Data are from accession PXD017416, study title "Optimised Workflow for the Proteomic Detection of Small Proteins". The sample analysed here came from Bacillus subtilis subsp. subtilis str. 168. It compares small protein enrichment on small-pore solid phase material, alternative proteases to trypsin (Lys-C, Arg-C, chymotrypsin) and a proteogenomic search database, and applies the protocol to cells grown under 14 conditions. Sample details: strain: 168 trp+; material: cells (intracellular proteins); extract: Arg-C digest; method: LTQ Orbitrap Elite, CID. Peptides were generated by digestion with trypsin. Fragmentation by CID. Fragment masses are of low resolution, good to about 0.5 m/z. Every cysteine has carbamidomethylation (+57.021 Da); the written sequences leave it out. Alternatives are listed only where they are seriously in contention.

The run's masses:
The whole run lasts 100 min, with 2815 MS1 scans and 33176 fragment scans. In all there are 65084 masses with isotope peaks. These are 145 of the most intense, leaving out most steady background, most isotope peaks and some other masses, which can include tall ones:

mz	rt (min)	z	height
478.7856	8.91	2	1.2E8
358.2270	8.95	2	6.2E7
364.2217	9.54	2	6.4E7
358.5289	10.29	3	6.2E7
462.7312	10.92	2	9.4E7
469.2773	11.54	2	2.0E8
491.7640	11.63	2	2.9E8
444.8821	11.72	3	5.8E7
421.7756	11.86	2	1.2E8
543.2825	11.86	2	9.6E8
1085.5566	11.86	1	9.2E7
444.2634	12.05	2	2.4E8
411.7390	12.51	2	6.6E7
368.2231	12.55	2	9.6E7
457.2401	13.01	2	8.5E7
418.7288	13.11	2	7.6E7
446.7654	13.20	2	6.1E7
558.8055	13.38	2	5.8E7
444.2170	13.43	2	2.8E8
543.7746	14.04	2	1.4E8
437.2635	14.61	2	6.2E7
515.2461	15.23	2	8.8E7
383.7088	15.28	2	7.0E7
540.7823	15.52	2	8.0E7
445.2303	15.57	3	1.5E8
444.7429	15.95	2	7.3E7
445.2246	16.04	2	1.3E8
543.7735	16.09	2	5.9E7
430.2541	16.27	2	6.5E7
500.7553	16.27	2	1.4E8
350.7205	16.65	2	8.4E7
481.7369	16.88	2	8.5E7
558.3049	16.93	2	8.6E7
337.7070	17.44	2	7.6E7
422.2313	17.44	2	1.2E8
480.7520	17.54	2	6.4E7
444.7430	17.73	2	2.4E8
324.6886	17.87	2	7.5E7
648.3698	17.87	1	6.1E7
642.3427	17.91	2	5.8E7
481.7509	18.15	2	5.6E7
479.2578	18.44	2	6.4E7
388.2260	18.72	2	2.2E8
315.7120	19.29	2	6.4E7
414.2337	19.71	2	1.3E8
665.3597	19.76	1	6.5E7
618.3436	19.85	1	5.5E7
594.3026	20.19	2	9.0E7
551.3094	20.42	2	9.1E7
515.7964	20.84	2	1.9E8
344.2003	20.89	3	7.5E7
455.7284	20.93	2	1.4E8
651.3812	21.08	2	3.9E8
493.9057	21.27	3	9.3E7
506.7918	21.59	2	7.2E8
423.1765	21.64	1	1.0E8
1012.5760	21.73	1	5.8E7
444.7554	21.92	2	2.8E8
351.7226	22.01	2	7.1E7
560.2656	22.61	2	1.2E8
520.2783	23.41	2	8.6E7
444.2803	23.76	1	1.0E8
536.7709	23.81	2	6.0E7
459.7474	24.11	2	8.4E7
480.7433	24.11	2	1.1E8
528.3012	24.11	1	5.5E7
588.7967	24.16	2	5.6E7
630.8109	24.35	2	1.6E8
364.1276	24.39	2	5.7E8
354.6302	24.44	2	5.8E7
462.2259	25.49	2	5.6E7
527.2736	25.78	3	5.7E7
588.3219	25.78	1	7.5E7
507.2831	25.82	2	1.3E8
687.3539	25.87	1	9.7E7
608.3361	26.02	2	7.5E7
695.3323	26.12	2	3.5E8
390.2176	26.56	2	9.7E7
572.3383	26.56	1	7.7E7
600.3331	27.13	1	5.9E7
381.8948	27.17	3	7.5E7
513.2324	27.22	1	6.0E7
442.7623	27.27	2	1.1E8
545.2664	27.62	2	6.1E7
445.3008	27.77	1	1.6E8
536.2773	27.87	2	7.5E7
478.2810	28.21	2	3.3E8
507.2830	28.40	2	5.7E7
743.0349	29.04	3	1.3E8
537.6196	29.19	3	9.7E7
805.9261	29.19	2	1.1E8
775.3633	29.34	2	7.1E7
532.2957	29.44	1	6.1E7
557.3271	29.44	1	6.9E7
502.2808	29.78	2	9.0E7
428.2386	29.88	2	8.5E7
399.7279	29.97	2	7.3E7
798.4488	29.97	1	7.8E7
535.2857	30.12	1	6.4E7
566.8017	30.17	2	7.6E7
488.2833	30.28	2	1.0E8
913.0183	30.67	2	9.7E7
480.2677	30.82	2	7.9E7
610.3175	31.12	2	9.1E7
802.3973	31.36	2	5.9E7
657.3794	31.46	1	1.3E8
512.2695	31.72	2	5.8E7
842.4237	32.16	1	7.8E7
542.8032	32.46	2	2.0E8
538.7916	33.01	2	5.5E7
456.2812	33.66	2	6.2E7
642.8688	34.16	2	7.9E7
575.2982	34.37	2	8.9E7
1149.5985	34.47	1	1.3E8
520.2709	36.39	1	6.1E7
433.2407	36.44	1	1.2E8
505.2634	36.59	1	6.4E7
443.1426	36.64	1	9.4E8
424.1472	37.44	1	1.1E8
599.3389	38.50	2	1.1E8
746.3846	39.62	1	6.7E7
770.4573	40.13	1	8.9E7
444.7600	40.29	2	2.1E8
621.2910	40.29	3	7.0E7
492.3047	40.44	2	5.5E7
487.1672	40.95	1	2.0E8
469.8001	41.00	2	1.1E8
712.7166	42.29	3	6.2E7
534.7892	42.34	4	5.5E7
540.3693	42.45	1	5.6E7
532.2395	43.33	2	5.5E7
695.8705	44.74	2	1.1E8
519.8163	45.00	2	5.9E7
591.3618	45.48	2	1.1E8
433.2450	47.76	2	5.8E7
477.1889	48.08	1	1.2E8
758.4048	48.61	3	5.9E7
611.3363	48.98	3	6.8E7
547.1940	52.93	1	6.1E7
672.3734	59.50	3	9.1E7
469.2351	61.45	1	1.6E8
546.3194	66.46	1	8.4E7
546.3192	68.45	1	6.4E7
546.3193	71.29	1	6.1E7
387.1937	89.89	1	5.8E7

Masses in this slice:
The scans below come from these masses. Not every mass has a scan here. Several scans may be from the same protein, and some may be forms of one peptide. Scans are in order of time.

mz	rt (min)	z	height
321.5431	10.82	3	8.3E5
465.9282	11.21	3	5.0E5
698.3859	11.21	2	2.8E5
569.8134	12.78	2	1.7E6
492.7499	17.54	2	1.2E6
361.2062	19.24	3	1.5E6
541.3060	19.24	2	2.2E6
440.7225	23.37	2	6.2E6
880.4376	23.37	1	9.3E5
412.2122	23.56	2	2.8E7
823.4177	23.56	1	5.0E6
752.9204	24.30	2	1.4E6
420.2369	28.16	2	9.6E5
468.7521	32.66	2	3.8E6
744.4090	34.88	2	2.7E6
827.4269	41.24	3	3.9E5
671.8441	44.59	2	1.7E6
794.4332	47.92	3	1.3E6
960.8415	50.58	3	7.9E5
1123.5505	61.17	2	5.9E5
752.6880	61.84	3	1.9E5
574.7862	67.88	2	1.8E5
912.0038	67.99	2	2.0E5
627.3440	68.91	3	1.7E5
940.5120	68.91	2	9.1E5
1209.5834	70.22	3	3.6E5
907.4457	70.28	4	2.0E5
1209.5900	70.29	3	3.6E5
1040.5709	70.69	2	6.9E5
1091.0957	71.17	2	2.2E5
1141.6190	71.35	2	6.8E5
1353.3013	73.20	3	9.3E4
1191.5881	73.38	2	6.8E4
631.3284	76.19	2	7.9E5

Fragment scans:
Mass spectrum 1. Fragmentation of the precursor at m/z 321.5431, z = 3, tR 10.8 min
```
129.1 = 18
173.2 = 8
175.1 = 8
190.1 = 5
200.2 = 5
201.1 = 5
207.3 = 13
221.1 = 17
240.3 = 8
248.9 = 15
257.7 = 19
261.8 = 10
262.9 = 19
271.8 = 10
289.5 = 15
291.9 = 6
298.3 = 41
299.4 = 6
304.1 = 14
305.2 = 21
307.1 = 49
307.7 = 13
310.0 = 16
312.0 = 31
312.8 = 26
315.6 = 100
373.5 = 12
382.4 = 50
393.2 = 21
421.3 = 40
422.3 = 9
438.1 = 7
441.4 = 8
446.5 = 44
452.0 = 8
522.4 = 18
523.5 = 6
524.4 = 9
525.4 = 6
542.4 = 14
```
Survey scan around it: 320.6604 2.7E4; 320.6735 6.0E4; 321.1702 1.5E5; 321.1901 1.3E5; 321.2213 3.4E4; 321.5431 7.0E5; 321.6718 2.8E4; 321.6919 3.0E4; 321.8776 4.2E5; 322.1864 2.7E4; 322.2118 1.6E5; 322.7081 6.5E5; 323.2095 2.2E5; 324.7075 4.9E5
Top hit: AKKITVFR
Confidence in the match: 99%
Lower-ranked matches: -
Source protein: Large ribosomal subunit protein bL21 (rplU, P26908)
Ions assigned:
| m/z | ion |
|---|---|
| 315.6 | prec-H2O+++ |
| 382.4 | y6++ |
| 446.5 | y7++ |
| 298.3 | y7+++ |
| 421.3 | y3+ |
| 305.2 | y2-NH3+ |
| 262.9 | b5-H2O++ |
| 522.4 | y4+ |
| 221.1 | b4++ |
| 542.4 | b5+ |
| 271.8 | b5++ |
| 261.8 | y4++ |
| 524.4 | b5-H2O+ |
| 422.3 | y3+ isotope |
| 175.1 | y1+ |
| 441.4 | b4+ |
| 523.5 | y4+ isotope |
| 200.2 | b2+ |

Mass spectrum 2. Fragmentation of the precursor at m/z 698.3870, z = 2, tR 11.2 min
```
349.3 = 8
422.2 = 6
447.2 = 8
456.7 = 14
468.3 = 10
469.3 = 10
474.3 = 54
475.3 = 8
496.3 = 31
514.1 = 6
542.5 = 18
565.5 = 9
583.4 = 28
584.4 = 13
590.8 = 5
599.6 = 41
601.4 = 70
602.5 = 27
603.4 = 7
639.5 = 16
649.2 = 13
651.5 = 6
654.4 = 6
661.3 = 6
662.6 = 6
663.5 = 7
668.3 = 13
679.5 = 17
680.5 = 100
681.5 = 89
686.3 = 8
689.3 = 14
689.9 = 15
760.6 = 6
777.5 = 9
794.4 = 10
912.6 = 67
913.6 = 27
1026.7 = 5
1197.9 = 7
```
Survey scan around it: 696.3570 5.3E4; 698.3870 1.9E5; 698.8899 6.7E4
Top hit: VVNGNPNVKPTTR
Confidence in the match: 99%
Lower-ranked matches: -
Source protein: Catabolite control protein A (ccpA, P25144)
Ions assigned:
| m/z | ion |
|---|---|
| 912.6 | y8+ |
| 474.3 | y4+ |
| 599.6 | y11++ |
| 913.6 | y8+ isotope |
| 542.5 | y10++ |
| 456.7 | y8++ |
| 689.3 | prec-H2O++ |
| 649.2 | y12++ |
| 794.4 | b8+ |
| 777.5 | b8-NH3+ |
| 475.3 | y4+ isotope |
| 1197.9 | y11+ |
| 514.1 | y9++ |
| 1026.7 | y9+ |

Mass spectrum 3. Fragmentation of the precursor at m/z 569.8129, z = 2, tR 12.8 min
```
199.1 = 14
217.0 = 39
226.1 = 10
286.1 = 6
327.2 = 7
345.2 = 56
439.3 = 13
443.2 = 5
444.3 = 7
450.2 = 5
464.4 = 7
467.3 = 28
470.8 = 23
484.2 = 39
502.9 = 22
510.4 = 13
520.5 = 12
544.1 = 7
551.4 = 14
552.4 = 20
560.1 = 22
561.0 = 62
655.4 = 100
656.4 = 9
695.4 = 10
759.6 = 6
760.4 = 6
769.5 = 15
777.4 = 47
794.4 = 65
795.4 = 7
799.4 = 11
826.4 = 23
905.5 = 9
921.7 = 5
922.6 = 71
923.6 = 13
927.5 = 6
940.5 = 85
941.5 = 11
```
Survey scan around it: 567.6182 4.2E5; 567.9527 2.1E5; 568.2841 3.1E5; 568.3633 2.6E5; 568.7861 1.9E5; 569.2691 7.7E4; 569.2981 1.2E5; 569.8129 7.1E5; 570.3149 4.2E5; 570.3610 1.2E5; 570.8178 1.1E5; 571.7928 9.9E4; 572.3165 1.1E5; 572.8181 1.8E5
Against scan 2, this peptide measures about 257.15 Da lighter. The peaks in common include scan 2's b8+. Shifted by that mass, divided by the ion's charge: that scan's y4+ to 217.0 (y2+ here), y8+ to 655.4 (y6+ here), y9+ to 769.5 (y7+ here), y11+ to 940.5 (y9+ here), y11++ to 470.8 (y9++ here).
Top hit: VVNGNPNVKPT
Confidence in the match: 99%
Lower-ranked matches: -
Source protein: Catabolite control protein A (ccpA, P25144)
Ions assigned:
| m/z | ion |
|---|---|
| 655.4 | y6+ |
| 940.5 | y9+ |
| 922.6 | b9+ |
| 794.4 | b8+ |
| 561.0 | prec-H2O++ |
| 345.2 | y3+ |
| 777.4 | b8-NH3+ |
| 484.2 | b5+ |
| 217.0 | y2+ |
| 826.4 | y8+ |
| 470.8 | y9++ |
| 769.5 | y7+ |
| 199.1 | b2+ |
| 923.6 | b9+ isotope |
| 510.4 | b10++ |
| 520.5 | y10++ |
| 941.5 | y9+ isotope |
| 695.4 | b7+ |
| 656.4 | y6+ isotope |
| 905.5 | b9-NH3+ |
| 327.2 | y3-H2O+ |
| 444.3 | y4+ |
| 795.4 | b8+ isotope |

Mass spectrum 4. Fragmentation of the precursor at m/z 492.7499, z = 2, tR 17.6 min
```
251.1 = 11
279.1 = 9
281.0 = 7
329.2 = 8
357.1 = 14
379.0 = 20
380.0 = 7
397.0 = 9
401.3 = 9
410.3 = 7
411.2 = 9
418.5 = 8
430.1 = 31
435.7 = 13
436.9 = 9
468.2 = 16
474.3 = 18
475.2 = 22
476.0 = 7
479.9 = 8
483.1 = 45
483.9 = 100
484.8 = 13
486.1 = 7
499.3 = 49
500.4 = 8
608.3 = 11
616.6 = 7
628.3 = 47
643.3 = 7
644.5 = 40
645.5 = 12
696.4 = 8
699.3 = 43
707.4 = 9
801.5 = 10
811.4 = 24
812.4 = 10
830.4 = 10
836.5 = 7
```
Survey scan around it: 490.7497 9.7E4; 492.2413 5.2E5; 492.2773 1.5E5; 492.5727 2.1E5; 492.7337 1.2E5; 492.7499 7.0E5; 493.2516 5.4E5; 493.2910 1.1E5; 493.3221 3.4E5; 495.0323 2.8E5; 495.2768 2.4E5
Top hit: GPMAEPINR
Confidence in the match: 99%
Lower-ranked matches: -
Source protein: Catabolite control protein A (ccpA, P25144)
Ions assigned:
| m/z | ion |
|---|---|
| 483.9 | prec-H2O++ |
| 499.3 | y4+ |
| 628.3 | y5+ |
| 699.3 | y6+ |
| 468.2 | b5-H2O+ |
| 357.1 | b4+ |
| 830.4 | y7+ |
| 696.4 | b7+ |
| 329.2 | a4+ |
| 500.4 | y4+ isotope |
| 486.1 | b5+ |

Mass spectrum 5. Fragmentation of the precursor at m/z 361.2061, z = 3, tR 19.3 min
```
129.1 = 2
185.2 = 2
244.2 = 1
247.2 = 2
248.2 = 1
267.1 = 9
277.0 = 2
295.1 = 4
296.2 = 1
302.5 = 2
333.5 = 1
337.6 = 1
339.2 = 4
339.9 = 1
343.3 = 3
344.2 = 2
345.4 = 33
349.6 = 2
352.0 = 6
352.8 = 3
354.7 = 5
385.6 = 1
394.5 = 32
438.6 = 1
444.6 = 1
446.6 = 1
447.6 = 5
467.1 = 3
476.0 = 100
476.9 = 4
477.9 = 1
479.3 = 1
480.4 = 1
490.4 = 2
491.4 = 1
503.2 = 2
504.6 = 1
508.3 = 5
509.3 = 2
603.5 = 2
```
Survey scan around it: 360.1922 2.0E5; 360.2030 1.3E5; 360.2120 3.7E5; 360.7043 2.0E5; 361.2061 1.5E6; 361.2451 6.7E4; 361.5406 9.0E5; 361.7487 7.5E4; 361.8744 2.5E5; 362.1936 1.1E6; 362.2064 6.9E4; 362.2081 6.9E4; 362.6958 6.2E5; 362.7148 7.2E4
Top hit: MYAIIKTGGK
Confidence in the match: 90%
Lower-ranked matches: -
Source protein: Large ribosomal subunit protein bL21 (rplU, P26908)
Ions assigned:
| m/z | ion |
|---|---|
| 476.0 | y9++ |
| 394.5 | y8++ |
| 267.1 | a2+ |
| 295.1 | b2+ |

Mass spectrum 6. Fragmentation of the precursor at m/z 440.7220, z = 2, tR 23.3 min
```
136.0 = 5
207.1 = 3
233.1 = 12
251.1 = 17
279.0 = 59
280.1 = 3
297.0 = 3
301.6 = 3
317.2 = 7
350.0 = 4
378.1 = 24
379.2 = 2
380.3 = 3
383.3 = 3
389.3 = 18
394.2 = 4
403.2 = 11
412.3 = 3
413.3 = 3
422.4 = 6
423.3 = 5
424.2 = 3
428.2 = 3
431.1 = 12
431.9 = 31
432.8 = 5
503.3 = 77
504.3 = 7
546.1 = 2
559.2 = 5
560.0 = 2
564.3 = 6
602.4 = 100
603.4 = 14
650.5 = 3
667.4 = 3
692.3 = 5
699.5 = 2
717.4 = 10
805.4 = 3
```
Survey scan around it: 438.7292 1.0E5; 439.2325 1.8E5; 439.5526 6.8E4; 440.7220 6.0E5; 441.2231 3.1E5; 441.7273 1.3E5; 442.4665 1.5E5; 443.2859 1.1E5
Top hit: YDVGEKLG
Confidence in the match: 99%
Lower-ranked matches: -
Source protein: UTP--glucose-1-phosphate uridylyltransferase (gtaB, Q05852)
Ions assigned:
| m/z | ion |
|---|---|
| 602.4 | y6+ |
| 503.3 | y5+ |
| 279.0 | b2+ |
| 431.9 | prec-H2O++ |
| 378.1 | b3+ |
| 251.1 | a2+ |
| 603.4 | y6+ isotope |
| 403.2 | b7++ |
| 717.4 | y7+ |
| 504.3 | y5+ isotope |
| 317.2 | y3+ |
| 564.3 | b5+ |
| 692.3 | b6+ |
| 428.2 | y4-H2O+ |
| 805.4 | b7+ |
| 379.2 | b3+ isotope |

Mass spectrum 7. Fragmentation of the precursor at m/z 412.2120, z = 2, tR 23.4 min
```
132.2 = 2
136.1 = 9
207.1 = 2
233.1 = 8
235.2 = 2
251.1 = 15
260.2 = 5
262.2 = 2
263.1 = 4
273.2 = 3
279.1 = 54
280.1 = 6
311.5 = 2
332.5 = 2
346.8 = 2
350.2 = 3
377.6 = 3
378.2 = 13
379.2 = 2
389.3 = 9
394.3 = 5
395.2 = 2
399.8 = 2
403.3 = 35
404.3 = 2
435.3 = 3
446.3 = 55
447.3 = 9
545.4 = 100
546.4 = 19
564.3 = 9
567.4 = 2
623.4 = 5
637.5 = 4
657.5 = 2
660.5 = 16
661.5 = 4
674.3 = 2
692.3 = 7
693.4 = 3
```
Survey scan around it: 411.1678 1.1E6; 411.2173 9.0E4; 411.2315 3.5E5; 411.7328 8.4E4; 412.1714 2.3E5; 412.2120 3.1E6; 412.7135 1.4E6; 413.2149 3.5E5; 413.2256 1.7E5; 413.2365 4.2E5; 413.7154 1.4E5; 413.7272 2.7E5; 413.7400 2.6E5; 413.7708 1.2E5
Compared with scan 6, this peptide measures about 57.02 Da lighter. Recurring here: scan 6's b2+, b3+, b5+ and b6+. Moved by the same mass: that scan's y3+ to 260.2 (y2+ here), y5+ to 446.3 (y4+ here), y6+ to 545.4 (y5+ here), y7+ to 660.5 (y6+ here).
Top hit: YDVGEKL
Confidence in the match: 99%
Lower-ranked matches: -
Source protein: UTP--glucose-1-phosphate uridylyltransferase (gtaB, Q05852)
Ions assigned:
| m/z | ion |
|---|---|
| 545.4 | y5+ |
| 446.3 | y4+ |
| 279.1 | b2+ |
| 403.3 | prec-H2O++ |
| 546.4 | y5+ isotope |
| 660.5 | y6+ |
| 251.1 | a2+ |
| 378.2 | b3+ |
| 389.3 | y3+ |
| 447.3 | y4+ isotope |
| 564.3 | b5+ |
| 692.3 | b6+ |
| 260.2 | y2+ |
| 661.5 | y6+ isotope |
| 273.2 | y5++ |
| 693.4 | b6+ isotope |
| 435.3 | b4+ |
| 350.2 | a3+ |
| 379.2 | b3+ isotope |
| 132.2 | y1+ |
| 674.3 | b6-H2O+ |

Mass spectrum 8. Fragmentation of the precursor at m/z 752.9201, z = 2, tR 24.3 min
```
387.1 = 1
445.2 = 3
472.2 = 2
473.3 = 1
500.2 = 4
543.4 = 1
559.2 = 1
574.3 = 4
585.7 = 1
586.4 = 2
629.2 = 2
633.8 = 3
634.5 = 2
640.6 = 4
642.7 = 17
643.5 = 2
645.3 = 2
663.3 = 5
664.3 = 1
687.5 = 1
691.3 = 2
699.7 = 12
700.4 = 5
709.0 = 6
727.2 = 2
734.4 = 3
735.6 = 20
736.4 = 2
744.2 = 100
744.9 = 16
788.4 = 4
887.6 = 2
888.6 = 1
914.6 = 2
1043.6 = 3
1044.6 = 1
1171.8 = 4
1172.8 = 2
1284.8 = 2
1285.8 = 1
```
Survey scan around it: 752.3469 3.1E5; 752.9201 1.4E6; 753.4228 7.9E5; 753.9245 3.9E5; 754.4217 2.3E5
Top hit: QPYTKVTIEKINA
Confidence in the match: 99%
Lower-ranked matches: -
Source protein: Large ribosomal subunit protein bL21 (rplU, P26908)
Ions assigned:
| m/z | ion |
|---|---|
| 744.2 | prec-H2O++ |
| 642.7 | b11-H2O++ or b11-NH3++ |
| 744.9 | prec-NH3++ |
| 700.4 | b6-NH3+ |
| 788.4 | y7+ |
| 1171.8 | b10-NH3+ |
| 574.3 | y5+ |
| 640.6 | y11++ |
| 445.2 | y4+ |
| 1043.6 | b9-NH3+ |
| 887.6 | y8+ |
| 914.6 | b8-NH3+ |
| 1172.8 | b10-NH3+ isotope |
| 1044.6 | b9-NH3+ isotope |
| 888.6 | y8+ isotope |

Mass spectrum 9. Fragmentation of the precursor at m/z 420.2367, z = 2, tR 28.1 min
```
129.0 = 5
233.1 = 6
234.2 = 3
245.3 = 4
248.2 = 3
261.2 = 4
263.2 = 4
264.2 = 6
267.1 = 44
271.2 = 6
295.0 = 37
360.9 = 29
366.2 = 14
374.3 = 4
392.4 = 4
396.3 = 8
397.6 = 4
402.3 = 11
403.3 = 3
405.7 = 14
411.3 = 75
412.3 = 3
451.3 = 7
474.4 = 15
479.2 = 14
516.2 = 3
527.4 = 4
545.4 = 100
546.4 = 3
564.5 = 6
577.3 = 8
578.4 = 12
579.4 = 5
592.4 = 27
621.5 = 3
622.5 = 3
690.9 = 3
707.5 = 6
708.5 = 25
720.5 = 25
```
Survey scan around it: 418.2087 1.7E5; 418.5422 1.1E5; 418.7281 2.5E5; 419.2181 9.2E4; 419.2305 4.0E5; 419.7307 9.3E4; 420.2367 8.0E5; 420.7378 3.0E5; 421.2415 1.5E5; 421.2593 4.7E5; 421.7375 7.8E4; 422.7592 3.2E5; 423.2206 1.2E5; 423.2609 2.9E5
Top hit: MYAIIKT
Confidence in the match: 99%
Lower-ranked matches: -
Source protein: Large ribosomal subunit protein bL21 (rplU, P26908)
Ions assigned:
| m/z | ion |
|---|---|
| 545.4 | y5+ |
| 411.3 | prec-H2O++ |
| 267.1 | a2+ |
| 295.0 | b2+ |
| 360.9 | b6++ |
| 592.4 | b5+ |
| 720.5 | b6+ |
| 708.5 | y6+ |
| 474.4 | y4+ |
| 366.2 | b3+ |
| 479.2 | b4+ |
| 451.3 | a4+ |
| 527.4 | y5-H2O+ |
| 248.2 | y2+ |
| 546.4 | y5+ isotope |

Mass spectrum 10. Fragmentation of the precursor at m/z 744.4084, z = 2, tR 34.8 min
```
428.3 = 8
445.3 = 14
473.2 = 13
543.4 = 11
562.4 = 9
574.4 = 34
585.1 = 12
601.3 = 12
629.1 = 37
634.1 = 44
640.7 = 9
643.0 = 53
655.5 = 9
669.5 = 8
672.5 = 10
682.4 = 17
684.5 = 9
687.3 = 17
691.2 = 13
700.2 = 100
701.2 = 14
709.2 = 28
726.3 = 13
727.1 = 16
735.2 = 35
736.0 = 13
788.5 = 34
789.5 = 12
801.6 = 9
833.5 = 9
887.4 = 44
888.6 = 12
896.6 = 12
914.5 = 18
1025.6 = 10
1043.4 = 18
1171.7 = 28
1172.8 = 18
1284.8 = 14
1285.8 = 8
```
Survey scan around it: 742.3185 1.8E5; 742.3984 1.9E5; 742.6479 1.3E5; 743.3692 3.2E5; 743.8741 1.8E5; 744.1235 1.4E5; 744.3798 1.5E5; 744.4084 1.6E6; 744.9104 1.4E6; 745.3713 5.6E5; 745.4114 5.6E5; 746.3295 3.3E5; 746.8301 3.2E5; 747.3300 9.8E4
Against scan 8, the neutral mass is about 17.02 Da lighter. Shared peaks include that scan's y4+, y5+, y7+, y8+ and y11++.
Top hit: [Gln->pyro-Glu]-QPYTKVTIEKINA
Confidence in the match: 99%
Lower-ranked matches: -
Source protein: Large ribosomal subunit protein bL21 (rplU, P26908)
Ions assigned:
| m/z | ion |
|---|---|
| 700.2 | b12++ or b6+ |
| 643.0 | b11++ |
| 887.4 | y8+ |
| 735.2 | prec-H2O++ |
| 788.5 | y7+ |
| 574.4 | y5+ |
| 1171.7 | b10+ |
| 1043.4 | b9+ |
| 1172.8 | b10+ isotope |
| 914.5 | b8+ |
| 682.4 | b6-H2O+ |
| 687.3 | y6+ |
| 445.3 | y4+ |
| 1284.8 | b11+ |
| 473.2 | b4+ |
| 601.3 | b5+ |
| 896.6 | b8-H2O+ |
| 789.5 | y7+ isotope |
| 1025.6 | b9-H2O+ |
| 640.7 | y11++ |
| 801.6 | b7+ |
| 1285.8 | b11+ isotope |
| 669.5 | y6-H2O+ |
| 428.3 | y4-NH3+ |

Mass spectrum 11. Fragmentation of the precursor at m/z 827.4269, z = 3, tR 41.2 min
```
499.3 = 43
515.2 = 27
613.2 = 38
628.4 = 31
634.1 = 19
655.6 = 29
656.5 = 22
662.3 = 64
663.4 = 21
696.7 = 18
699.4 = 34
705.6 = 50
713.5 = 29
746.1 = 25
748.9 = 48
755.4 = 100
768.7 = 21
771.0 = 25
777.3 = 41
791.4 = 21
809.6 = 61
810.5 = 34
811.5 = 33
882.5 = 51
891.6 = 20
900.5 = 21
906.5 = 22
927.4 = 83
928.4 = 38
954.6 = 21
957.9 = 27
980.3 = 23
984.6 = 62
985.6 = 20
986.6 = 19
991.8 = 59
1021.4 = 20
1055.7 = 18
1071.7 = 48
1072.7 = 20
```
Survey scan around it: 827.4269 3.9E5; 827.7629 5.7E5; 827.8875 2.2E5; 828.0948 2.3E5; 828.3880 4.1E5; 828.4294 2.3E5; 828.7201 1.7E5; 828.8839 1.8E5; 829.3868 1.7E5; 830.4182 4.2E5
Against scan 4, the neutral mass is about 1495.77 Da heavier. Recurring here: scan 4's y4+, y5+ and y6+.
Top hit: LLVDKGHTDIAFVSGPMAEPINR
Confidence in the match: 90%
Lower-ranked matches: -
Source protein: Catabolite control protein A (ccpA, P25144)
Ions assigned:
| m/z | ion |
|---|---|
| 927.4 | y8+ or b18++ |
| 984.6 | y9+ |
| 991.8 | b19++ |
| 705.6 | b13++ |
| 1071.7 | y10+ |
| 748.9 | b14++ |
| 499.3 | y4+ |
| 777.3 | b15++ |
| 699.4 | y6+ |
| 628.4 | y5+ |
| 768.7 | b15-H2O++ |
| 1072.7 | y10+ isotope |
| 891.6 | b17++ |
| 985.6 | y9+ isotope |

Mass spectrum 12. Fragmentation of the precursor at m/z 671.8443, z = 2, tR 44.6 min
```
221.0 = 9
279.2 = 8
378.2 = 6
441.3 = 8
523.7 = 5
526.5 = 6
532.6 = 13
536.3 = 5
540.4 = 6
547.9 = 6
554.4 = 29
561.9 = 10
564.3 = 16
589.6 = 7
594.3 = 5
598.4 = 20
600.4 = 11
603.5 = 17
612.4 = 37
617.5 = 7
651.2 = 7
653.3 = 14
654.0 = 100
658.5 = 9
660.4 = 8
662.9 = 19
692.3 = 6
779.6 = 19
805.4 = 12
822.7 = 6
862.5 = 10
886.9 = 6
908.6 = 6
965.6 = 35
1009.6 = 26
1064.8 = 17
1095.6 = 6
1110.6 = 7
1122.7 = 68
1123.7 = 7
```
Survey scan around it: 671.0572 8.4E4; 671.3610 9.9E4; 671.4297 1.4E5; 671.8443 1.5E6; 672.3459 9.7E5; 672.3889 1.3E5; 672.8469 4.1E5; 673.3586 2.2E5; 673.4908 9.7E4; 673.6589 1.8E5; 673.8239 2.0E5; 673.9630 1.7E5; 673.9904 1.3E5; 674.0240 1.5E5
Compared with scan 6, the neutral mass is about 462.24 Da heavier. Recurring here: that scan's b2+, b3+, b5+ and b7+. Moved by the same mass: that scan's y3+ to 779.6 (y7+ here), y5+ to 965.6 (y9+ here), y6+ to 1064.8 (y10+ here).
Top hit: YDVGEKLGFITT
Confidence in the match: 99%
Lower-ranked matches: -
Source protein: UTP--glucose-1-phosphate uridylyltransferase (gtaB, Q05852)
Ions assigned:
| m/z | ion |
|---|---|
| 1122.7 | b10+ |
| 612.4 | b11++ |
| 965.6 | y9+ |
| 1009.6 | b9+ |
| 662.9 | prec-H2O++ |
| 779.6 | y7+ |
| 1064.8 | y10+ |
| 564.3 | b5+ |
| 805.4 | b7+ |
| 862.5 | b8+ |
| 561.9 | b10++ |
| 221.0 | y2+ |
| 279.2 | b2+ |
| 1123.7 | b10+ isotope |
| 378.2 | b3+ |
| 908.6 | y8+ |
| 536.3 | a5+ |

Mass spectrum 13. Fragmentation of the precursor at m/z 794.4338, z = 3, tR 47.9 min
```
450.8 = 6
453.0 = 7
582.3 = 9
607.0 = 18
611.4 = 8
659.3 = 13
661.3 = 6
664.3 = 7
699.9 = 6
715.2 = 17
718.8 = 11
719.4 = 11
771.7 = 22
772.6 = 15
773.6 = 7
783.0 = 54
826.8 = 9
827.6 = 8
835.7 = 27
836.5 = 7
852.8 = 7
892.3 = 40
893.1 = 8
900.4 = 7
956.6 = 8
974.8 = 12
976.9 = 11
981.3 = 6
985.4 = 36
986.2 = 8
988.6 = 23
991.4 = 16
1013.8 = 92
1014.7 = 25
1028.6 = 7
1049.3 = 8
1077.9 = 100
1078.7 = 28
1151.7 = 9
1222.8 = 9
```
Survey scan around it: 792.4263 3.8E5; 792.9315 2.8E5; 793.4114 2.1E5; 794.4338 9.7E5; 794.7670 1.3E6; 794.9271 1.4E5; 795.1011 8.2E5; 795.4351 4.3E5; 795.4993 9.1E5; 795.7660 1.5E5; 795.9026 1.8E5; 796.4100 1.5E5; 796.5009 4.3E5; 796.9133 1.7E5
Top hit: QVGAGGEIQLTDAIQKLNEIQR
Confidence in the match: 99%
Lower-ranked matches: -
Source protein: UTP--glucose-1-phosphate uridylyltransferase (gtaB, Q05852)
Ions assigned:
| m/z | ion |
|---|---|
| 1077.9 | y20++ |
| 1013.8 | y18++ |
| 892.3 | y15++ |
| 985.4 | y17++ |
| 835.7 | y14++ |
| 771.7 | y13++ |
| 607.0 | y10++ |
| 715.2 | y12++ |
| 659.3 | y5+ |
| 718.8 | y20+++ |
| 582.3 | b7-NH3+ |
| 1049.3 | y19++ |
| 956.6 | y16++ |
| 1028.6 | y8+ |
| 900.4 | y7+ |
| 664.3 | y11++ |
| 450.8 | y7++ |
| 699.9 | y19+++ |

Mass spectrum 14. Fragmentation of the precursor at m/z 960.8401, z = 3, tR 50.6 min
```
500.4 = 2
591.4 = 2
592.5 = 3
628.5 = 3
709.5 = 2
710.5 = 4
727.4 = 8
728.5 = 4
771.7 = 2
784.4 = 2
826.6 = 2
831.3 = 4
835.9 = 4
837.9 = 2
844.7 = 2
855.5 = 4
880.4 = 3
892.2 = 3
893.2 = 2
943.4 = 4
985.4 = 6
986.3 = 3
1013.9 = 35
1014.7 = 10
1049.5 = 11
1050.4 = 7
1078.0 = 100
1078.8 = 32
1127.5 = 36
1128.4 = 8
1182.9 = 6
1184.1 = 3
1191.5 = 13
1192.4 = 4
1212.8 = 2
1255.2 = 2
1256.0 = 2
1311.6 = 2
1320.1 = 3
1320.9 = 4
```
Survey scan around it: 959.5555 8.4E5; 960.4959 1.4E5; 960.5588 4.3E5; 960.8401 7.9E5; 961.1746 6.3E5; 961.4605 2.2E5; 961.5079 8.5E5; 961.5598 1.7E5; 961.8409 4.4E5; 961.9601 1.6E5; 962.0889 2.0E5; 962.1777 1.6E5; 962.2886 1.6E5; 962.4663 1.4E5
Compared with scan 13, the neutral mass is about 499.22 Da heavier. Shared peaks include scan 13's y15++, y17++, y18++, y19++ and y20++.
Top hit: LEEQQVGAGGEIQLTDAIQKLNEIQR
Confidence in the match: 90%
Lower-ranked matches: -
Source protein: UTP--glucose-1-phosphate uridylyltransferase (gtaB, Q05852)
Ions assigned:
| m/z | ion |
|---|---|
| 1078.0 | y20++ |
| 1127.5 | y21++ |
| 1013.9 | y18++ |
| 1191.5 | y22++ |
| 1049.5 | y19++ |
| 727.4 | b6+ |
| 985.4 | y17++ |
| 855.5 | b8+ |
| 728.5 | b6+ isotope |
| 892.2 | y15++ |
| 628.5 | b5+ |
| 1255.2 | y23++ |
| 784.4 | b7+ |

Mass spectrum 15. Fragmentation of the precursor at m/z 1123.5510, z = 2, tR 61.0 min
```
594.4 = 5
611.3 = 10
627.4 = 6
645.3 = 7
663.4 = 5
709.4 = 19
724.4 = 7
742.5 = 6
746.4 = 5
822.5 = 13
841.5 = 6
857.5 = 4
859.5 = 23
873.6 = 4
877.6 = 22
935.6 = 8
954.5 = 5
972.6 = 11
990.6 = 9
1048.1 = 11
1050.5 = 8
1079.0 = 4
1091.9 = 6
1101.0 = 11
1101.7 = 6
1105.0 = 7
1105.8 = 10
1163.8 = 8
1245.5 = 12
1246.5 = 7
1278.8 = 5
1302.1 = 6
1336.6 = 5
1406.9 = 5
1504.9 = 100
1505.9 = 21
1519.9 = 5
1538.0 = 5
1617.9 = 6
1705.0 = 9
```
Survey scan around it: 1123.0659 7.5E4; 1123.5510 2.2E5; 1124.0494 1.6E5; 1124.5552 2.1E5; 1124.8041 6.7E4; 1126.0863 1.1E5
Top hit: QDQGLSIPEDLDIIGFDNTR
Confidence in the match: 90%
Lower-ranked matches: -
Source protein: Catabolite control protein A (ccpA, P25144)
Ions assigned:
| m/z | ion |
|---|---|
| 1504.9 | y13+ |
| 1505.9 | y13+ isotope |
| 709.4 | y6+ |
| 822.5 | y7+ or b8-NH3+ |
| 611.3 | b6-H2O+ |
| 1705.0 | y15+ |
| 1050.5 | y9+ |
| 935.6 | y8+ |
| 1163.8 | y10+ |
| 724.4 | b7-H2O+ |
| 1617.9 | y14+ |
| 742.5 | b7+ |
| 1406.9 | b13-H2O+ |
| 1519.9 | b14-H2O+ |
| 1538.0 | b14+ |
| 1278.8 | y11+ |

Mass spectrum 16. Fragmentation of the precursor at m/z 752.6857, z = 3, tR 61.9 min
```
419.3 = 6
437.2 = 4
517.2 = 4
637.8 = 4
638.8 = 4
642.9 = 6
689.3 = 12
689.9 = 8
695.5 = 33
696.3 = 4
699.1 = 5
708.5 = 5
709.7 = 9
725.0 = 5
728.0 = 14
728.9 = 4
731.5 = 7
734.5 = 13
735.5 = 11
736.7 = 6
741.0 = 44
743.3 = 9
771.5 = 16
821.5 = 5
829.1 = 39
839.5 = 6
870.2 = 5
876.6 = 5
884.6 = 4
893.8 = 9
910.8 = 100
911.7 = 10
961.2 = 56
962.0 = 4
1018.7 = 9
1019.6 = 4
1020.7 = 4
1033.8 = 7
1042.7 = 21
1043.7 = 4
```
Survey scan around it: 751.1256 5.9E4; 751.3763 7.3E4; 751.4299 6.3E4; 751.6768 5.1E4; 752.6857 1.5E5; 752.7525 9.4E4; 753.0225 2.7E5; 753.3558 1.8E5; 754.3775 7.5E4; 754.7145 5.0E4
Top hit: GDYTYDSGLEALQHLMSLDK
Confidence in the match: 90%
Lower-ranked matches: -
Source protein: Catabolite control protein A (ccpA, P25144)
Ions assigned:
| m/z | ion |
|---|---|
| 910.8 | y16++ |
| 961.2 | y17++ |
| 829.1 | y15++ |
| 695.5 | y18+++ |
| 1042.7 | y18++ |
| 771.5 | y14++ |
| 728.0 | y13++ |
| 689.3 | y6-NH3+ |
| 642.9 | y11++ |
| 437.2 | b4+ |

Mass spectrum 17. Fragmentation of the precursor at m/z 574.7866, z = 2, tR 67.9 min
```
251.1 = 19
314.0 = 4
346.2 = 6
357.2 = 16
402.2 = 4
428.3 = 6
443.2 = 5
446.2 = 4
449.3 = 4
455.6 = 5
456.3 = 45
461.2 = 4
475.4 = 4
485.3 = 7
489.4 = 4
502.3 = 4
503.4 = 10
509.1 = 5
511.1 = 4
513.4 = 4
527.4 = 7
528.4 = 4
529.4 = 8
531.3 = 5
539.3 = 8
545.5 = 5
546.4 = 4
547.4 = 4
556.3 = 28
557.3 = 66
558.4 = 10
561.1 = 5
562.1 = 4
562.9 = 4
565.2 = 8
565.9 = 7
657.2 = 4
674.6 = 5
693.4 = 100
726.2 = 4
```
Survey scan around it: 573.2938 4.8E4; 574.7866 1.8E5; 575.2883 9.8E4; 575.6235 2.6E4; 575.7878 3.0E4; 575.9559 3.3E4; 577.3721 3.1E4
Top hit: no peptide assigned

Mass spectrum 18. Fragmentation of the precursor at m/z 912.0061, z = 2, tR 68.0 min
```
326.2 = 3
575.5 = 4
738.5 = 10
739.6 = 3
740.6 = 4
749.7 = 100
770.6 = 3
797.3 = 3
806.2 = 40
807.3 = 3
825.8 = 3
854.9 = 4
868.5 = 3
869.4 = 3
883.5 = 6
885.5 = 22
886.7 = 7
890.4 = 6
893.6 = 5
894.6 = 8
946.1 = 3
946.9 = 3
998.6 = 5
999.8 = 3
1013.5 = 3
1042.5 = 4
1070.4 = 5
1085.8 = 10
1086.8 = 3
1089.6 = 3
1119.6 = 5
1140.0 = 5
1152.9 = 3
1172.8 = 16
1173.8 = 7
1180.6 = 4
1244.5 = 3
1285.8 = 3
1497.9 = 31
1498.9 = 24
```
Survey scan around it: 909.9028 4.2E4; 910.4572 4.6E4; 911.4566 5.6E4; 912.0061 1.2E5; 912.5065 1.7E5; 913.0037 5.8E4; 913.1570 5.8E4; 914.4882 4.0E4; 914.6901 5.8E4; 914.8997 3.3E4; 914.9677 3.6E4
Top hit: VIIPDISSIFYSELAR
Confidence in the match: 99%
Lower-ranked matches: -
Source protein: Catabolite control protein A (ccpA, P25144)
Ions assigned:
| m/z | ion |
|---|---|
| 749.7 | y13++ |
| 806.2 | y14++ |
| 1497.9 | y13+ |
| 1498.9 | y13+ isotope |
| 885.5 | y7+ |
| 1172.8 | y10+ |
| 1085.8 | b10+ or y9+ |
| 738.5 | y6+ |
| 1173.8 | y10+ isotope |
| 886.7 | y7+ isotope |
| 998.6 | y8+ |
| 740.6 | y13-H2O++ |
| 575.5 | y5+ |
| 326.2 | b3+ |
| 999.8 | y8+ isotope |
| 1285.8 | y11+ |
| 868.5 | y7-NH3+ |
| 739.6 | y6+ isotope |

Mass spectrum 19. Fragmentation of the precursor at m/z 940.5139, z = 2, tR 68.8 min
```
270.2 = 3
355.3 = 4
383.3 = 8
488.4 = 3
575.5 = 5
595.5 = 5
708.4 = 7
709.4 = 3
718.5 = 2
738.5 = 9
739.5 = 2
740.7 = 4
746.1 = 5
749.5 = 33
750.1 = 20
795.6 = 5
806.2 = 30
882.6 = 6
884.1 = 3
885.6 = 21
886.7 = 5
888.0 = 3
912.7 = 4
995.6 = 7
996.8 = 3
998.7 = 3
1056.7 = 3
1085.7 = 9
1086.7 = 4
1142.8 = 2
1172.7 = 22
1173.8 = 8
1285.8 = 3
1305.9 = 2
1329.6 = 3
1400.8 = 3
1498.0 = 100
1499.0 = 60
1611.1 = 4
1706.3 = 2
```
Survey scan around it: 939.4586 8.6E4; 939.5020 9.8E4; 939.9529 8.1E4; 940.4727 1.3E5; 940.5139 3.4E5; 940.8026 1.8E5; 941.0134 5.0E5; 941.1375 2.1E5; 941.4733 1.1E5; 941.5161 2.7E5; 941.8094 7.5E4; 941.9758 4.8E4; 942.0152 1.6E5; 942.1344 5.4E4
Compared with scan 18, this peptide measures about 57.02 Da heavier. Shared peaks include that scan's y6+, y7+, y8+, y10+, y11+, y13+, y13++ and y14++. Shifted by that mass: that scan's b3+ to 383.3 (b4+ here).
Top hit: GVIIPDISSIFYSELAR
Confidence in the match: 99%
Lower-ranked matches: -
Source protein: Catabolite control protein A (ccpA, P25144)
Ions assigned:
| m/z | ion |
|---|---|
| 1498.0 | y13+ |
| 1499.0 | y13+ isotope |
| 749.5 | y13++ |
| 806.2 | y14++ |
| 1172.7 | y10+ |
| 885.6 | y7+ |
| 1085.7 | y9+ |
| 738.5 | y6+ |
| 1173.8 | y10+ isotope |
| 383.3 | b4+ |
| 708.4 | b7+ |
| 995.6 | b10+ |
| 882.6 | b9+ |
| 575.5 | y5+ |
| 795.6 | b8+ |
| 595.5 | b6+ |
| 886.7 | y7+ isotope |
| 355.3 | a4+ |
| 1611.1 | y14+ |
| 1086.7 | y9+ isotope |
| 1285.8 | y11+ |
| 998.7 | y8+ |
| 488.4 | y4+ |
| 996.8 | b10+ isotope |
| 1400.8 | y12+ |
| 709.4 | b7+ isotope |
| 270.2 | b3+ |
| 1142.8 | b11+ |
| 739.5 | y6+ isotope |
| 1305.9 | b12+ |

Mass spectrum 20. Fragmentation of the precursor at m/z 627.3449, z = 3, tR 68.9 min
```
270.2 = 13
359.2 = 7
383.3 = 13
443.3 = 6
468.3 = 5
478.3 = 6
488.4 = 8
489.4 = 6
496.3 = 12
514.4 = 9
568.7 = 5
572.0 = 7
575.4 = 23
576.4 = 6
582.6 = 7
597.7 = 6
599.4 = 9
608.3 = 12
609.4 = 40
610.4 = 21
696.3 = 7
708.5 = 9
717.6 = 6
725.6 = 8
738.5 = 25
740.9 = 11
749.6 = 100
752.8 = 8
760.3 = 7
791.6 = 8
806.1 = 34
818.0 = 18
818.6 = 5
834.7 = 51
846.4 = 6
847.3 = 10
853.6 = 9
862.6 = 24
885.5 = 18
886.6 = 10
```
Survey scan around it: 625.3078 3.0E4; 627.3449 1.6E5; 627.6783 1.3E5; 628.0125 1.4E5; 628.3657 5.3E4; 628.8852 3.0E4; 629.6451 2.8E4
Same neutral mass as scan 19, at another charge and at about the same time. The peaks in common include scan 19's b4+, b7+, y4+, y5+, y6+, y7+, y13++ and y14++.
Top hit: GVIIPDISSIFYSELAR
Confidence in the match: 99%
Lower-ranked matches: -
Source protein: Catabolite control protein A (ccpA, P25144)
Ions assigned:
| m/z | ion |
|---|---|
| 749.6 | y13++ |
| 806.1 | y14++ |
| 738.5 | y6+ |
| 862.6 | y15++ |
| 575.4 | y5+ |
| 885.5 | y7+ |
| 818.0 | b15++ |
| 270.2 | b3+ |
| 383.3 | b4+ |
| 886.6 | y7+ isotope |
| 708.5 | b7+ |
| 853.6 | b16++ or y15-H2O++ |
| 488.4 | y4+ |
| 359.2 | y3+ |
| 572.0 | b11++ |
| 576.4 | y5+ isotope |
| 443.3 | y7++ |

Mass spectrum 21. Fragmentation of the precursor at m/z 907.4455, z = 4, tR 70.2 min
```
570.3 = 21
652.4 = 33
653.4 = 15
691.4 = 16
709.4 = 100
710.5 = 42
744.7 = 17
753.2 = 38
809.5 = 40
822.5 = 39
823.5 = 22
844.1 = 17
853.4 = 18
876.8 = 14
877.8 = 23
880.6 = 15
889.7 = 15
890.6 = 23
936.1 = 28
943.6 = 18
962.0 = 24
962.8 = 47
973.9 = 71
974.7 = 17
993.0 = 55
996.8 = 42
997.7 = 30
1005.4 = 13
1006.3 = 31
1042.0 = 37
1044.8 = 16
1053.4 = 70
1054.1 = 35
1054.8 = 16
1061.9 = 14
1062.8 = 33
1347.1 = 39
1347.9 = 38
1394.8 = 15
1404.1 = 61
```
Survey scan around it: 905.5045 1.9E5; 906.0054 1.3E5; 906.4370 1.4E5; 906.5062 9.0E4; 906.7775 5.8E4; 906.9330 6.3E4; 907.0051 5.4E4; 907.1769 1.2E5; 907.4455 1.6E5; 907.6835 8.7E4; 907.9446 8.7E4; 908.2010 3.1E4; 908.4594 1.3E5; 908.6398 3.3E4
Top hit: SATDEMALGIIHAAQDQGLSIPEDLDIIGFDNTR
Confidence in the match: 90%
Lower-ranked matches: -
Source protein: Catabolite control protein A (ccpA, P25144)
Ions assigned:
| m/z | ion |
|---|---|
| 709.4 | y6+ |
| 710.5 | y6+ isotope |
| 996.8 | b20-H2O++ |
| 809.5 | y14++ |
| 822.5 | y7+ |
| 1042.0 | y29+++ |
| 652.4 | y5+ |
| 962.0 | b19++ |
| 823.5 | y7+ isotope |
| 691.4 | b14++ or y6-H2O+ |
| 653.4 | y5+ isotope |
| 880.6 | y24+++ |
| 1061.9 | b21++ |
| 876.8 | b17++ |
| 1005.4 | b20++ |

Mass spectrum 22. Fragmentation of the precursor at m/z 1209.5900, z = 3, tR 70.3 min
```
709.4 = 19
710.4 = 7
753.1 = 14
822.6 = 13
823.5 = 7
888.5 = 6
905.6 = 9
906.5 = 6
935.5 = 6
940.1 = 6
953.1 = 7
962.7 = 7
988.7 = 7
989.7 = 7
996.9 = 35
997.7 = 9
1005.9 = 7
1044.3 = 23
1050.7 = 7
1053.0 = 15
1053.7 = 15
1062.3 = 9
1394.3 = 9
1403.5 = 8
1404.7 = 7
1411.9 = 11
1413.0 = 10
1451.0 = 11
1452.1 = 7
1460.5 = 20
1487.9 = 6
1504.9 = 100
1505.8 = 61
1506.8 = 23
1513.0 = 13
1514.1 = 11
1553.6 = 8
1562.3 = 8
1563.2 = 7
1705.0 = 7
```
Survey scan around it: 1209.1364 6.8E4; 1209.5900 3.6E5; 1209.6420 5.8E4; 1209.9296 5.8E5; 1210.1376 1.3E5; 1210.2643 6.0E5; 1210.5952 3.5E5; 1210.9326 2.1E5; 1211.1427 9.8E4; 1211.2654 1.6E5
The same neutral mass as scan 21, at another charge and at about the same time. Recurring here: that scan's b21++, y6+ and y7+.
Top hit: SATDEMALGIIHAAQDQGLSIPEDLDIIGFDNTR
Confidence in the match: 90%
Lower-ranked matches: -
Source protein: Catabolite control protein A (ccpA, P25144)
Ions assigned:
| m/z | ion |
|---|---|
| 1504.9 | y13+ |
| 1505.8 | y13+ isotope |
| 996.9 | b20-H2O++ |
| 709.4 | y6+ |
| 1053.0 | b21-H2O++ |
| 753.1 | y13++ |
| 822.6 | y7+ |
| 1451.0 | b28-H2O++ |
| 905.6 | b18++ |
| 1062.3 | b21++ |
| 1394.3 | b27-H2O++ |
| 1403.5 | b27++ |
| 1050.7 | y9+ |
| 953.1 | b19-H2O++ |
| 710.4 | y6+ isotope |
| 1705.0 | y15+ |
| 823.5 | y7+ isotope |
| 1005.9 | b20++ |
| 935.5 | y8+ |

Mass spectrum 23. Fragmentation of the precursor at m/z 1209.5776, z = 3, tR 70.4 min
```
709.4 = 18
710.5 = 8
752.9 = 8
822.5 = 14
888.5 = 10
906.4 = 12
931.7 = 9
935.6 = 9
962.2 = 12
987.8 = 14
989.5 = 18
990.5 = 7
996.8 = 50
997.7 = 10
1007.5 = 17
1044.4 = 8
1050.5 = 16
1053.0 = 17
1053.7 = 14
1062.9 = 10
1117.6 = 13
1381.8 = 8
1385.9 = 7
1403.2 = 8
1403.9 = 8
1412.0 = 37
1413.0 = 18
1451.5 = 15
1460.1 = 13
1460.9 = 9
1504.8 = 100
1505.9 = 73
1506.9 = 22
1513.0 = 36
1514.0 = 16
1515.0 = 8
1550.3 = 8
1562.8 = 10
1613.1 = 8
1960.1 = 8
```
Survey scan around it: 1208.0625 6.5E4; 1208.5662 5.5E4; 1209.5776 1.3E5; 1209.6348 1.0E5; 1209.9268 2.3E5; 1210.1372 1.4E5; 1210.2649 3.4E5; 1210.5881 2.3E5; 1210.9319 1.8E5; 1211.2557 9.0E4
The same precursor as scan 22 and at about the same time. Shared peaks include scan 22's b27++, y6+, y7+, y8+, y9+, y13+ and y13++.
Top hit: SATDEMALGIIHAAQDQGLSIPEDLDIIGFDNTR
Confidence in the match: 90%
Lower-ranked matches: -
Source protein: Catabolite control protein A (ccpA, P25144)
Ions assigned:
| m/z | ion |
|---|---|
| 1504.8 | y13+ |
| 1505.9 | y13+ isotope |
| 709.4 | y6+ |
| 989.5 | b10+ |
| 1053.0 | b21-H2O++ |
| 1050.5 | y9+ |
| 822.5 | y7+ |
| 1460.1 | b28++ |
| 962.2 | b19++ |
| 1562.8 | y29++ |
| 935.6 | y8+ |
| 1381.8 | b14+ |
| 1403.2 | b27++ |
| 710.5 | y6+ isotope |
| 752.9 | y13++ |
| 990.5 | b10+ isotope |

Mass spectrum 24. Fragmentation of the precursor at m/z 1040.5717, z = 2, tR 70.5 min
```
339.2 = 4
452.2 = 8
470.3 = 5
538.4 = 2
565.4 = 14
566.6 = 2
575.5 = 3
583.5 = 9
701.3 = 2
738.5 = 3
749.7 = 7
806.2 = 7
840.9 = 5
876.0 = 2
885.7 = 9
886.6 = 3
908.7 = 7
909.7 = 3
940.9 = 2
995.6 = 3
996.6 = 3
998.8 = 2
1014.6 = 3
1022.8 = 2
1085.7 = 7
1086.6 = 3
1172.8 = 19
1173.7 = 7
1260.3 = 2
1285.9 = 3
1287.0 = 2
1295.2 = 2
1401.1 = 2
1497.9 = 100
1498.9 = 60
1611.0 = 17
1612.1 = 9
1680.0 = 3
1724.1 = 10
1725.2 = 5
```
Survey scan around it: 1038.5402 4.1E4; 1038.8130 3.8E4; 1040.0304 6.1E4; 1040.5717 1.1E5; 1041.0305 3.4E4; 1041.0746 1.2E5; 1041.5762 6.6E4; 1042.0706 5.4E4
Against scan 19, the neutral mass is about 200.12 Da heavier. Shared peaks include scan 19's y8+, y9+, y10+, y11+, y13+, y13++, y14+ and y14++. Shifted by that mass: that scan's b4+ to 583.5 (b6+ here), b7+ to 908.7 (b9+ here).
Top hit: TVGVIIPDISSIFYSELAR
Confidence in the match: 99%
Lower-ranked matches: -
Source protein: Catabolite control protein A (ccpA, P25144)
Ions assigned:
| m/z | ion |
|---|---|
| 1497.9 | y13+ |
| 1498.9 | y13+ isotope |
| 1172.8 | y10+ |
| 1611.0 | y14+ |
| 565.4 | b6-H2O+ |
| 1724.1 | y15+ |
| 1612.1 | y14+ isotope |
| 885.7 | y7+ |
| 583.5 | b6+ |
| 452.2 | b5-H2O+ |
| 749.7 | y13++ |
| 1173.7 | y10+ isotope |
| 908.7 | b9+ |
| 1085.7 | y9+ |
| 806.2 | y14++ |
| 1725.2 | y15+ isotope |
| 886.6 | y7+ isotope |
| 909.7 | b9+ isotope |
| 1285.9 | y11+ |
| 575.5 | y5+ |
| 1086.6 | y9+ isotope |
| 738.5 | y6+ |
| 566.6 | b6-H2O+ isotope |
| 998.8 | y8+ |
| 701.3 | y12++ |
| 940.9 | y17++ |
| 1287.0 | y11+ isotope |

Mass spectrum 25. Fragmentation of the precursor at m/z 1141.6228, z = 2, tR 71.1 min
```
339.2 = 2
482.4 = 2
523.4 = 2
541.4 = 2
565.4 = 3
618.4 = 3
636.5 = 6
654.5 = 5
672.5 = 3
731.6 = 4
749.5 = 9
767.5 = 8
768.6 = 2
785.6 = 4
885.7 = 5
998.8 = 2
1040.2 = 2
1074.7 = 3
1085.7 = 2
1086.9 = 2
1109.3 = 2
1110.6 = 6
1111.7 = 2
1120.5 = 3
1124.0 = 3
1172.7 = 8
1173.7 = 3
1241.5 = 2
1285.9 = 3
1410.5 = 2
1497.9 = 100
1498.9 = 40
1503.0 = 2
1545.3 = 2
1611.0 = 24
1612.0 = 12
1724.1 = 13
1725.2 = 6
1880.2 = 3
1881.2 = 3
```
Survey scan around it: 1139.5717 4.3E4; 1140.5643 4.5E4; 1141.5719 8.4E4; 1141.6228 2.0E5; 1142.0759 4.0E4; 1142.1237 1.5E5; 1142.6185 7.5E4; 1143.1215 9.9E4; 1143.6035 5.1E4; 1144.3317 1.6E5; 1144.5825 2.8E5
Relative to scan 24, the neutral mass is about 202.10 Da heavier. Shared peaks include that scan's y8+, y9+, y10+, y11+, y13+, y13++, y14+ and y15+. Moved by the same mass: scan 24's b6+ to 785.6 (b8+ here).
Top hit: TTTVGVIIPDISSIFYSELAR
Confidence in the match: 99%
Lower-ranked matches: -
Source protein: Catabolite control protein A (ccpA, P25144)
Ions assigned:
| m/z | ion |
|---|---|
| 1497.9 | y13+ |
| 1498.9 | y13+ isotope |
| 1611.0 | y14+ |
| 1724.1 | y15+ |
| 1612.0 | y14+ isotope |
| 749.5 | y13++ |
| 1172.7 | y10+ |
| 767.5 | b8-H2O+ |
| 1725.2 | y15+ isotope |
| 654.5 | b7-H2O+ |
| 885.7 | y7+ |
| 785.6 | b8+ |
| 672.5 | b7+ |
| 1173.7 | y10+ isotope |
| 1880.2 | y17+ |
| 1285.9 | y11+ |
| 1881.2 | y17+ isotope |
| 1085.7 | y9+ |
| 998.8 | y8+ |
| 541.4 | b6-H2O+ |
| 1086.9 | y9+ isotope |

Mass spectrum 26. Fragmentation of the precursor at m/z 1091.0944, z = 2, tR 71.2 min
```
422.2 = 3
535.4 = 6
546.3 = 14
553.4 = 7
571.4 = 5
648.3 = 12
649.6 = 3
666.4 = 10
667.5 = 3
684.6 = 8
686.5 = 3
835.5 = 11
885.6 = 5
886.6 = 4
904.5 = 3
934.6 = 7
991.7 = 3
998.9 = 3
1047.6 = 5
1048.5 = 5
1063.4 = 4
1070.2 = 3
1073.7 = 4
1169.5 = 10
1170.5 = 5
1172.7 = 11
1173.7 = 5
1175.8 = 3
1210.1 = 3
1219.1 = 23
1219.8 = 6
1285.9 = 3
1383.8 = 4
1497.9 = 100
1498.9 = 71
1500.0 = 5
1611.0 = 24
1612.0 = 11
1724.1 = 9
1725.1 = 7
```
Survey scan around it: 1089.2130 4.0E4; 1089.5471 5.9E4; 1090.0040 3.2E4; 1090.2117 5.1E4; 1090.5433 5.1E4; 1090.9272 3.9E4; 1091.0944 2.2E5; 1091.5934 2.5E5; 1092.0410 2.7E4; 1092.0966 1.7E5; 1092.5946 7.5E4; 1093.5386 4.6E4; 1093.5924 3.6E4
Against scan 24, the neutral mass is about 101.05 Da heavier. Recurring here: that scan's y7+, y8+, y10+, y11+, y13+, y14+ and y15+. Shifted by that mass: that scan's b6+ to 684.6 (b7+ here).
Top hit: TTVGVIIPDISSIFYSELAR
Confidence in the match: 90%
Lower-ranked matches: -
Source protein: Catabolite control protein A (ccpA, P25144)
Ions assigned:
| m/z | ion |
|---|---|
| 1497.9 | y13+ |
| 1498.9 | y13+ isotope |
| 1611.0 | y14+ |
| 1612.0 | y14+ isotope |
| 1172.7 | y10+ |
| 666.4 | b7-H2O+ |
| 1724.1 | y15+ |
| 684.6 | b7+ |
| 553.4 | b6-H2O+ |
| 1725.1 | y15+ isotope |
| 571.4 | b6+ |
| 885.6 | y7+ |
| 1173.7 | y10+ isotope |
| 1383.8 | y12-NH3+ |
| 886.6 | y7+ isotope |
| 991.7 | b10-H2O+ |
| 1285.9 | y11+ |
| 667.5 | b7-H2O+ isotope |
| 998.9 | y8+ |

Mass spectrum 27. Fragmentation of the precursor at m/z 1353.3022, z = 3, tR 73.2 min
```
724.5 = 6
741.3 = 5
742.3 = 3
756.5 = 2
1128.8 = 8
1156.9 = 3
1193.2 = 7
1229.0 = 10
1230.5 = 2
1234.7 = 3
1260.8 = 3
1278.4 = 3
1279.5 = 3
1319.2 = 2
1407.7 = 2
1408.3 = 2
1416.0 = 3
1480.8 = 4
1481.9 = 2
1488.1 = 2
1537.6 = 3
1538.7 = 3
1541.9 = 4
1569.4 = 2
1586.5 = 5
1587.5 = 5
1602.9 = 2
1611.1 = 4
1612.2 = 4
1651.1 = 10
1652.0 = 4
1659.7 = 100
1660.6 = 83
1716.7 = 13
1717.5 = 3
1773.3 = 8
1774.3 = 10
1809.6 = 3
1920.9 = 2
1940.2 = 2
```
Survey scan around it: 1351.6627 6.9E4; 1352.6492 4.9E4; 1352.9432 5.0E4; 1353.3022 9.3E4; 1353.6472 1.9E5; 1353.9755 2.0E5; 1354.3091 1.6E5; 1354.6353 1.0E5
Top hit: ALEEANLPFNEQFVAEGDYTYDSGLEALQHLMSLDK
Confidence in the match: 90%
Lower-ranked matches: -
Source protein: Catabolite control protein A (ccpA, P25144)
Ions assigned:
| m/z | ion |
|---|---|
| 1659.7 | y29++ |
| 1229.0 | y22++ |
| 1651.1 | y29-NH3++ |
| 1128.8 | y20++ |
| 724.5 | b7-NH3+ |
| 741.3 | b7+ |
| 1541.9 | y14+ |
| 1611.1 | y28++ |
| 1416.0 | y25++ |
| 1278.4 | y23++ |
| 1537.6 | y27++ |
| 1602.9 | b14+ |
| 1920.9 | y17+ |

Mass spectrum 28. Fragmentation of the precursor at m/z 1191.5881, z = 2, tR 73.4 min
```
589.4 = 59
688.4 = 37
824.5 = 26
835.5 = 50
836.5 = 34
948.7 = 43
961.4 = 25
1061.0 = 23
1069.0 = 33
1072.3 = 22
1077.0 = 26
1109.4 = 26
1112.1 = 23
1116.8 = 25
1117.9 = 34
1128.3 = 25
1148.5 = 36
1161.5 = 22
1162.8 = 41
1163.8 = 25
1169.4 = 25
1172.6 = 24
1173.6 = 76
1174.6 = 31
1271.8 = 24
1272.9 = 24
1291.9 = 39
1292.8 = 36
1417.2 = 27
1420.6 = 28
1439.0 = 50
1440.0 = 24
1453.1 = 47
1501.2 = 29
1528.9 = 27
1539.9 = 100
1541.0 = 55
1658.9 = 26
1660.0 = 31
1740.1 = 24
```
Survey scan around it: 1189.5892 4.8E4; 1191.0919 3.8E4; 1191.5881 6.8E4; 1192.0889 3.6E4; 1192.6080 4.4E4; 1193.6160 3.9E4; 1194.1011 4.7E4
Top hit: LAAEAGETVTFEDVLFVGGDNVK via the M+1 peak
Confidence in the match: 85%
Lower-ranked matches: something unlisted (15%)
Source protein: Large ribosomal subunit protein bL21 (rplU, P26908)
Ions assigned:
| m/z | ion |
|---|---|
| 1539.9 | y14+ |
| 589.4 | y6+ |
| 1541.0 | y14+ isotope |
| 1439.0 | y13+ |
| 835.5 | y8+ |
| 948.7 | y9+ |
| 1162.8 | y11+ |
| 1291.9 | y12+ |
| 688.4 | y7+ |
| 1292.8 | y12+ isotope |
| 836.5 | y8+ isotope |
| 1528.9 | b15-H2O+ |
| 824.5 | b9-H2O+ |
| 1163.8 | y11+ isotope |
| 1440.0 | y13+ isotope |
| 1740.1 | y16+ |

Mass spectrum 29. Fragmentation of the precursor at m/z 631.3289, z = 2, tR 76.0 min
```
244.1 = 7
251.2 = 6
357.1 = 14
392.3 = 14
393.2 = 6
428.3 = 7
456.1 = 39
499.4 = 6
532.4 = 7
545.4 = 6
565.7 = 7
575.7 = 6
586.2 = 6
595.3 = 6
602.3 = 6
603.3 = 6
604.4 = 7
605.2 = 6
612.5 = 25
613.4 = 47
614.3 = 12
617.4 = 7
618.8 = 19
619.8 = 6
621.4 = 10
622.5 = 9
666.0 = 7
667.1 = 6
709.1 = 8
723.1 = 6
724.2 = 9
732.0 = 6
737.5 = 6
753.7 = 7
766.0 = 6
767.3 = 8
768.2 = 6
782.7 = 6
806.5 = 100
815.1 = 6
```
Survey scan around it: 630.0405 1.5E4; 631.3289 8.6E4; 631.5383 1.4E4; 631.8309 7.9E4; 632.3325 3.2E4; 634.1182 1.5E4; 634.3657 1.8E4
Top hit: DQLVPFMEGLL
Confidence in the match: 25%
Lower-ranked matches: something unlisted (75%)
Source protein: UTP--glucose-1-phosphate uridylyltransferase (gtaB, Q05852), if the peptide is right
Ions assigned:
| m/z | ion |
|---|---|
| 806.5 | y7+ |
| 456.1 | b4+ |
| 357.1 | b3+ |
| 428.3 | a4+ |
| 244.1 | b2+ |

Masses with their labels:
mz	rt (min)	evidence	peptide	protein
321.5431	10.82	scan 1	AKKITVFR	rplU
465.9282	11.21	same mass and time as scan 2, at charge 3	VVNGNPNVKPTTR	ccpA
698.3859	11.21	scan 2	VVNGNPNVKPTTR	ccpA
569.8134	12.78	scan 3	VVNGNPNVKPT	ccpA
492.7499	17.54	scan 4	GPMAEPINR	ccpA
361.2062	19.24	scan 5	MYAIIKTGGK	rplU
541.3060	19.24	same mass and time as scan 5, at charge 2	MYAIIKTGGK	rplU
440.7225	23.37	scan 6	YDVGEKLG	gtaB
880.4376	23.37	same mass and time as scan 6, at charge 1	YDVGEKLG	gtaB
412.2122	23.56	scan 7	YDVGEKL	gtaB
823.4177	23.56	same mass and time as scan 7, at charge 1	YDVGEKL	gtaB
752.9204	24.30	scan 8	QPYTKVTIEKINA	rplU
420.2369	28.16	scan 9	MYAIIKT	rplU
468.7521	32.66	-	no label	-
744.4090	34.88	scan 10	[Gln->pyro-Glu]-QPYTKVTIEKINA	rplU
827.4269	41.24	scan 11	LLVDKGHTDIAFVSGPMAEPINR	ccpA
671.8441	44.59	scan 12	YDVGEKLGFITT	gtaB
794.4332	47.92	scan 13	QVGAGGEIQLTDAIQKLNEIQR	gtaB
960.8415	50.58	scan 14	LEEQQVGAGGEIQLTDAIQKLNEIQR	gtaB
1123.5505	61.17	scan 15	QDQGLSIPEDLDIIGFDNTR	ccpA
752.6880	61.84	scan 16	GDYTYDSGLEALQHLMSLDK	ccpA
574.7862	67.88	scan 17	no label	-
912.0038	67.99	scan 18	VIIPDISSIFYSELAR	ccpA
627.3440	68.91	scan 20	GVIIPDISSIFYSELAR	ccpA
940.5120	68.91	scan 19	GVIIPDISSIFYSELAR	ccpA
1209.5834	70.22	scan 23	SATDEMALGIIHAAQDQGLSIPEDLDIIGFDNTR	ccpA
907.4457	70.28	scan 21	SATDEMALGIIHAAQDQGLSIPEDLDIIGFDNTR	ccpA
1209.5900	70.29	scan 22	SATDEMALGIIHAAQDQGLSIPEDLDIIGFDNTR	ccpA
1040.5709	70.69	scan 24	TVGVIIPDISSIFYSELAR	ccpA
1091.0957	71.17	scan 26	TTVGVIIPDISSIFYSELAR	ccpA
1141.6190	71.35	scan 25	TTTVGVIIPDISSIFYSELAR	ccpA
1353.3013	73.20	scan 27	ALEEANLPFNEQFVAEGDYTYDSGLEALQHLMSLDK	ccpA
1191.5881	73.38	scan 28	LAAEAGETVTFEDVLFVGGDNVK via the M+1 peak	rplU
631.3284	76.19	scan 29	DQLVPFMEGLL (only a guess)	gtaB, if the peptide is right

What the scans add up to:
- Scans 1, 5, 8, 9, 10 and 28: 5 peptides of Large ribosomal subunit protein bL21 (rplU, P26908). These scans cover residues 1-10, 25-47, 68-75 and 90-102 of its 102 residues.
- Scans 2, 3, 4, 11, 15, 16, 18, 19, 20, 21, 22, 23, 24, 25, 26 and 27: 13 peptides of Catabolite control protein A (ccpA, P25144). These scans cover residues 23-35, 61-81, 172-194, 204-239 and 246-279 of its 334 residues.
- Scans 6, 7, 12, 13 and 14: 5 peptides of UTP--glucose-1-phosphate uridylyltransferase (gtaB, Q05852). These scans cover residues 217-242 and 253-264 of its 292 residues. Scan 29 may belong here too.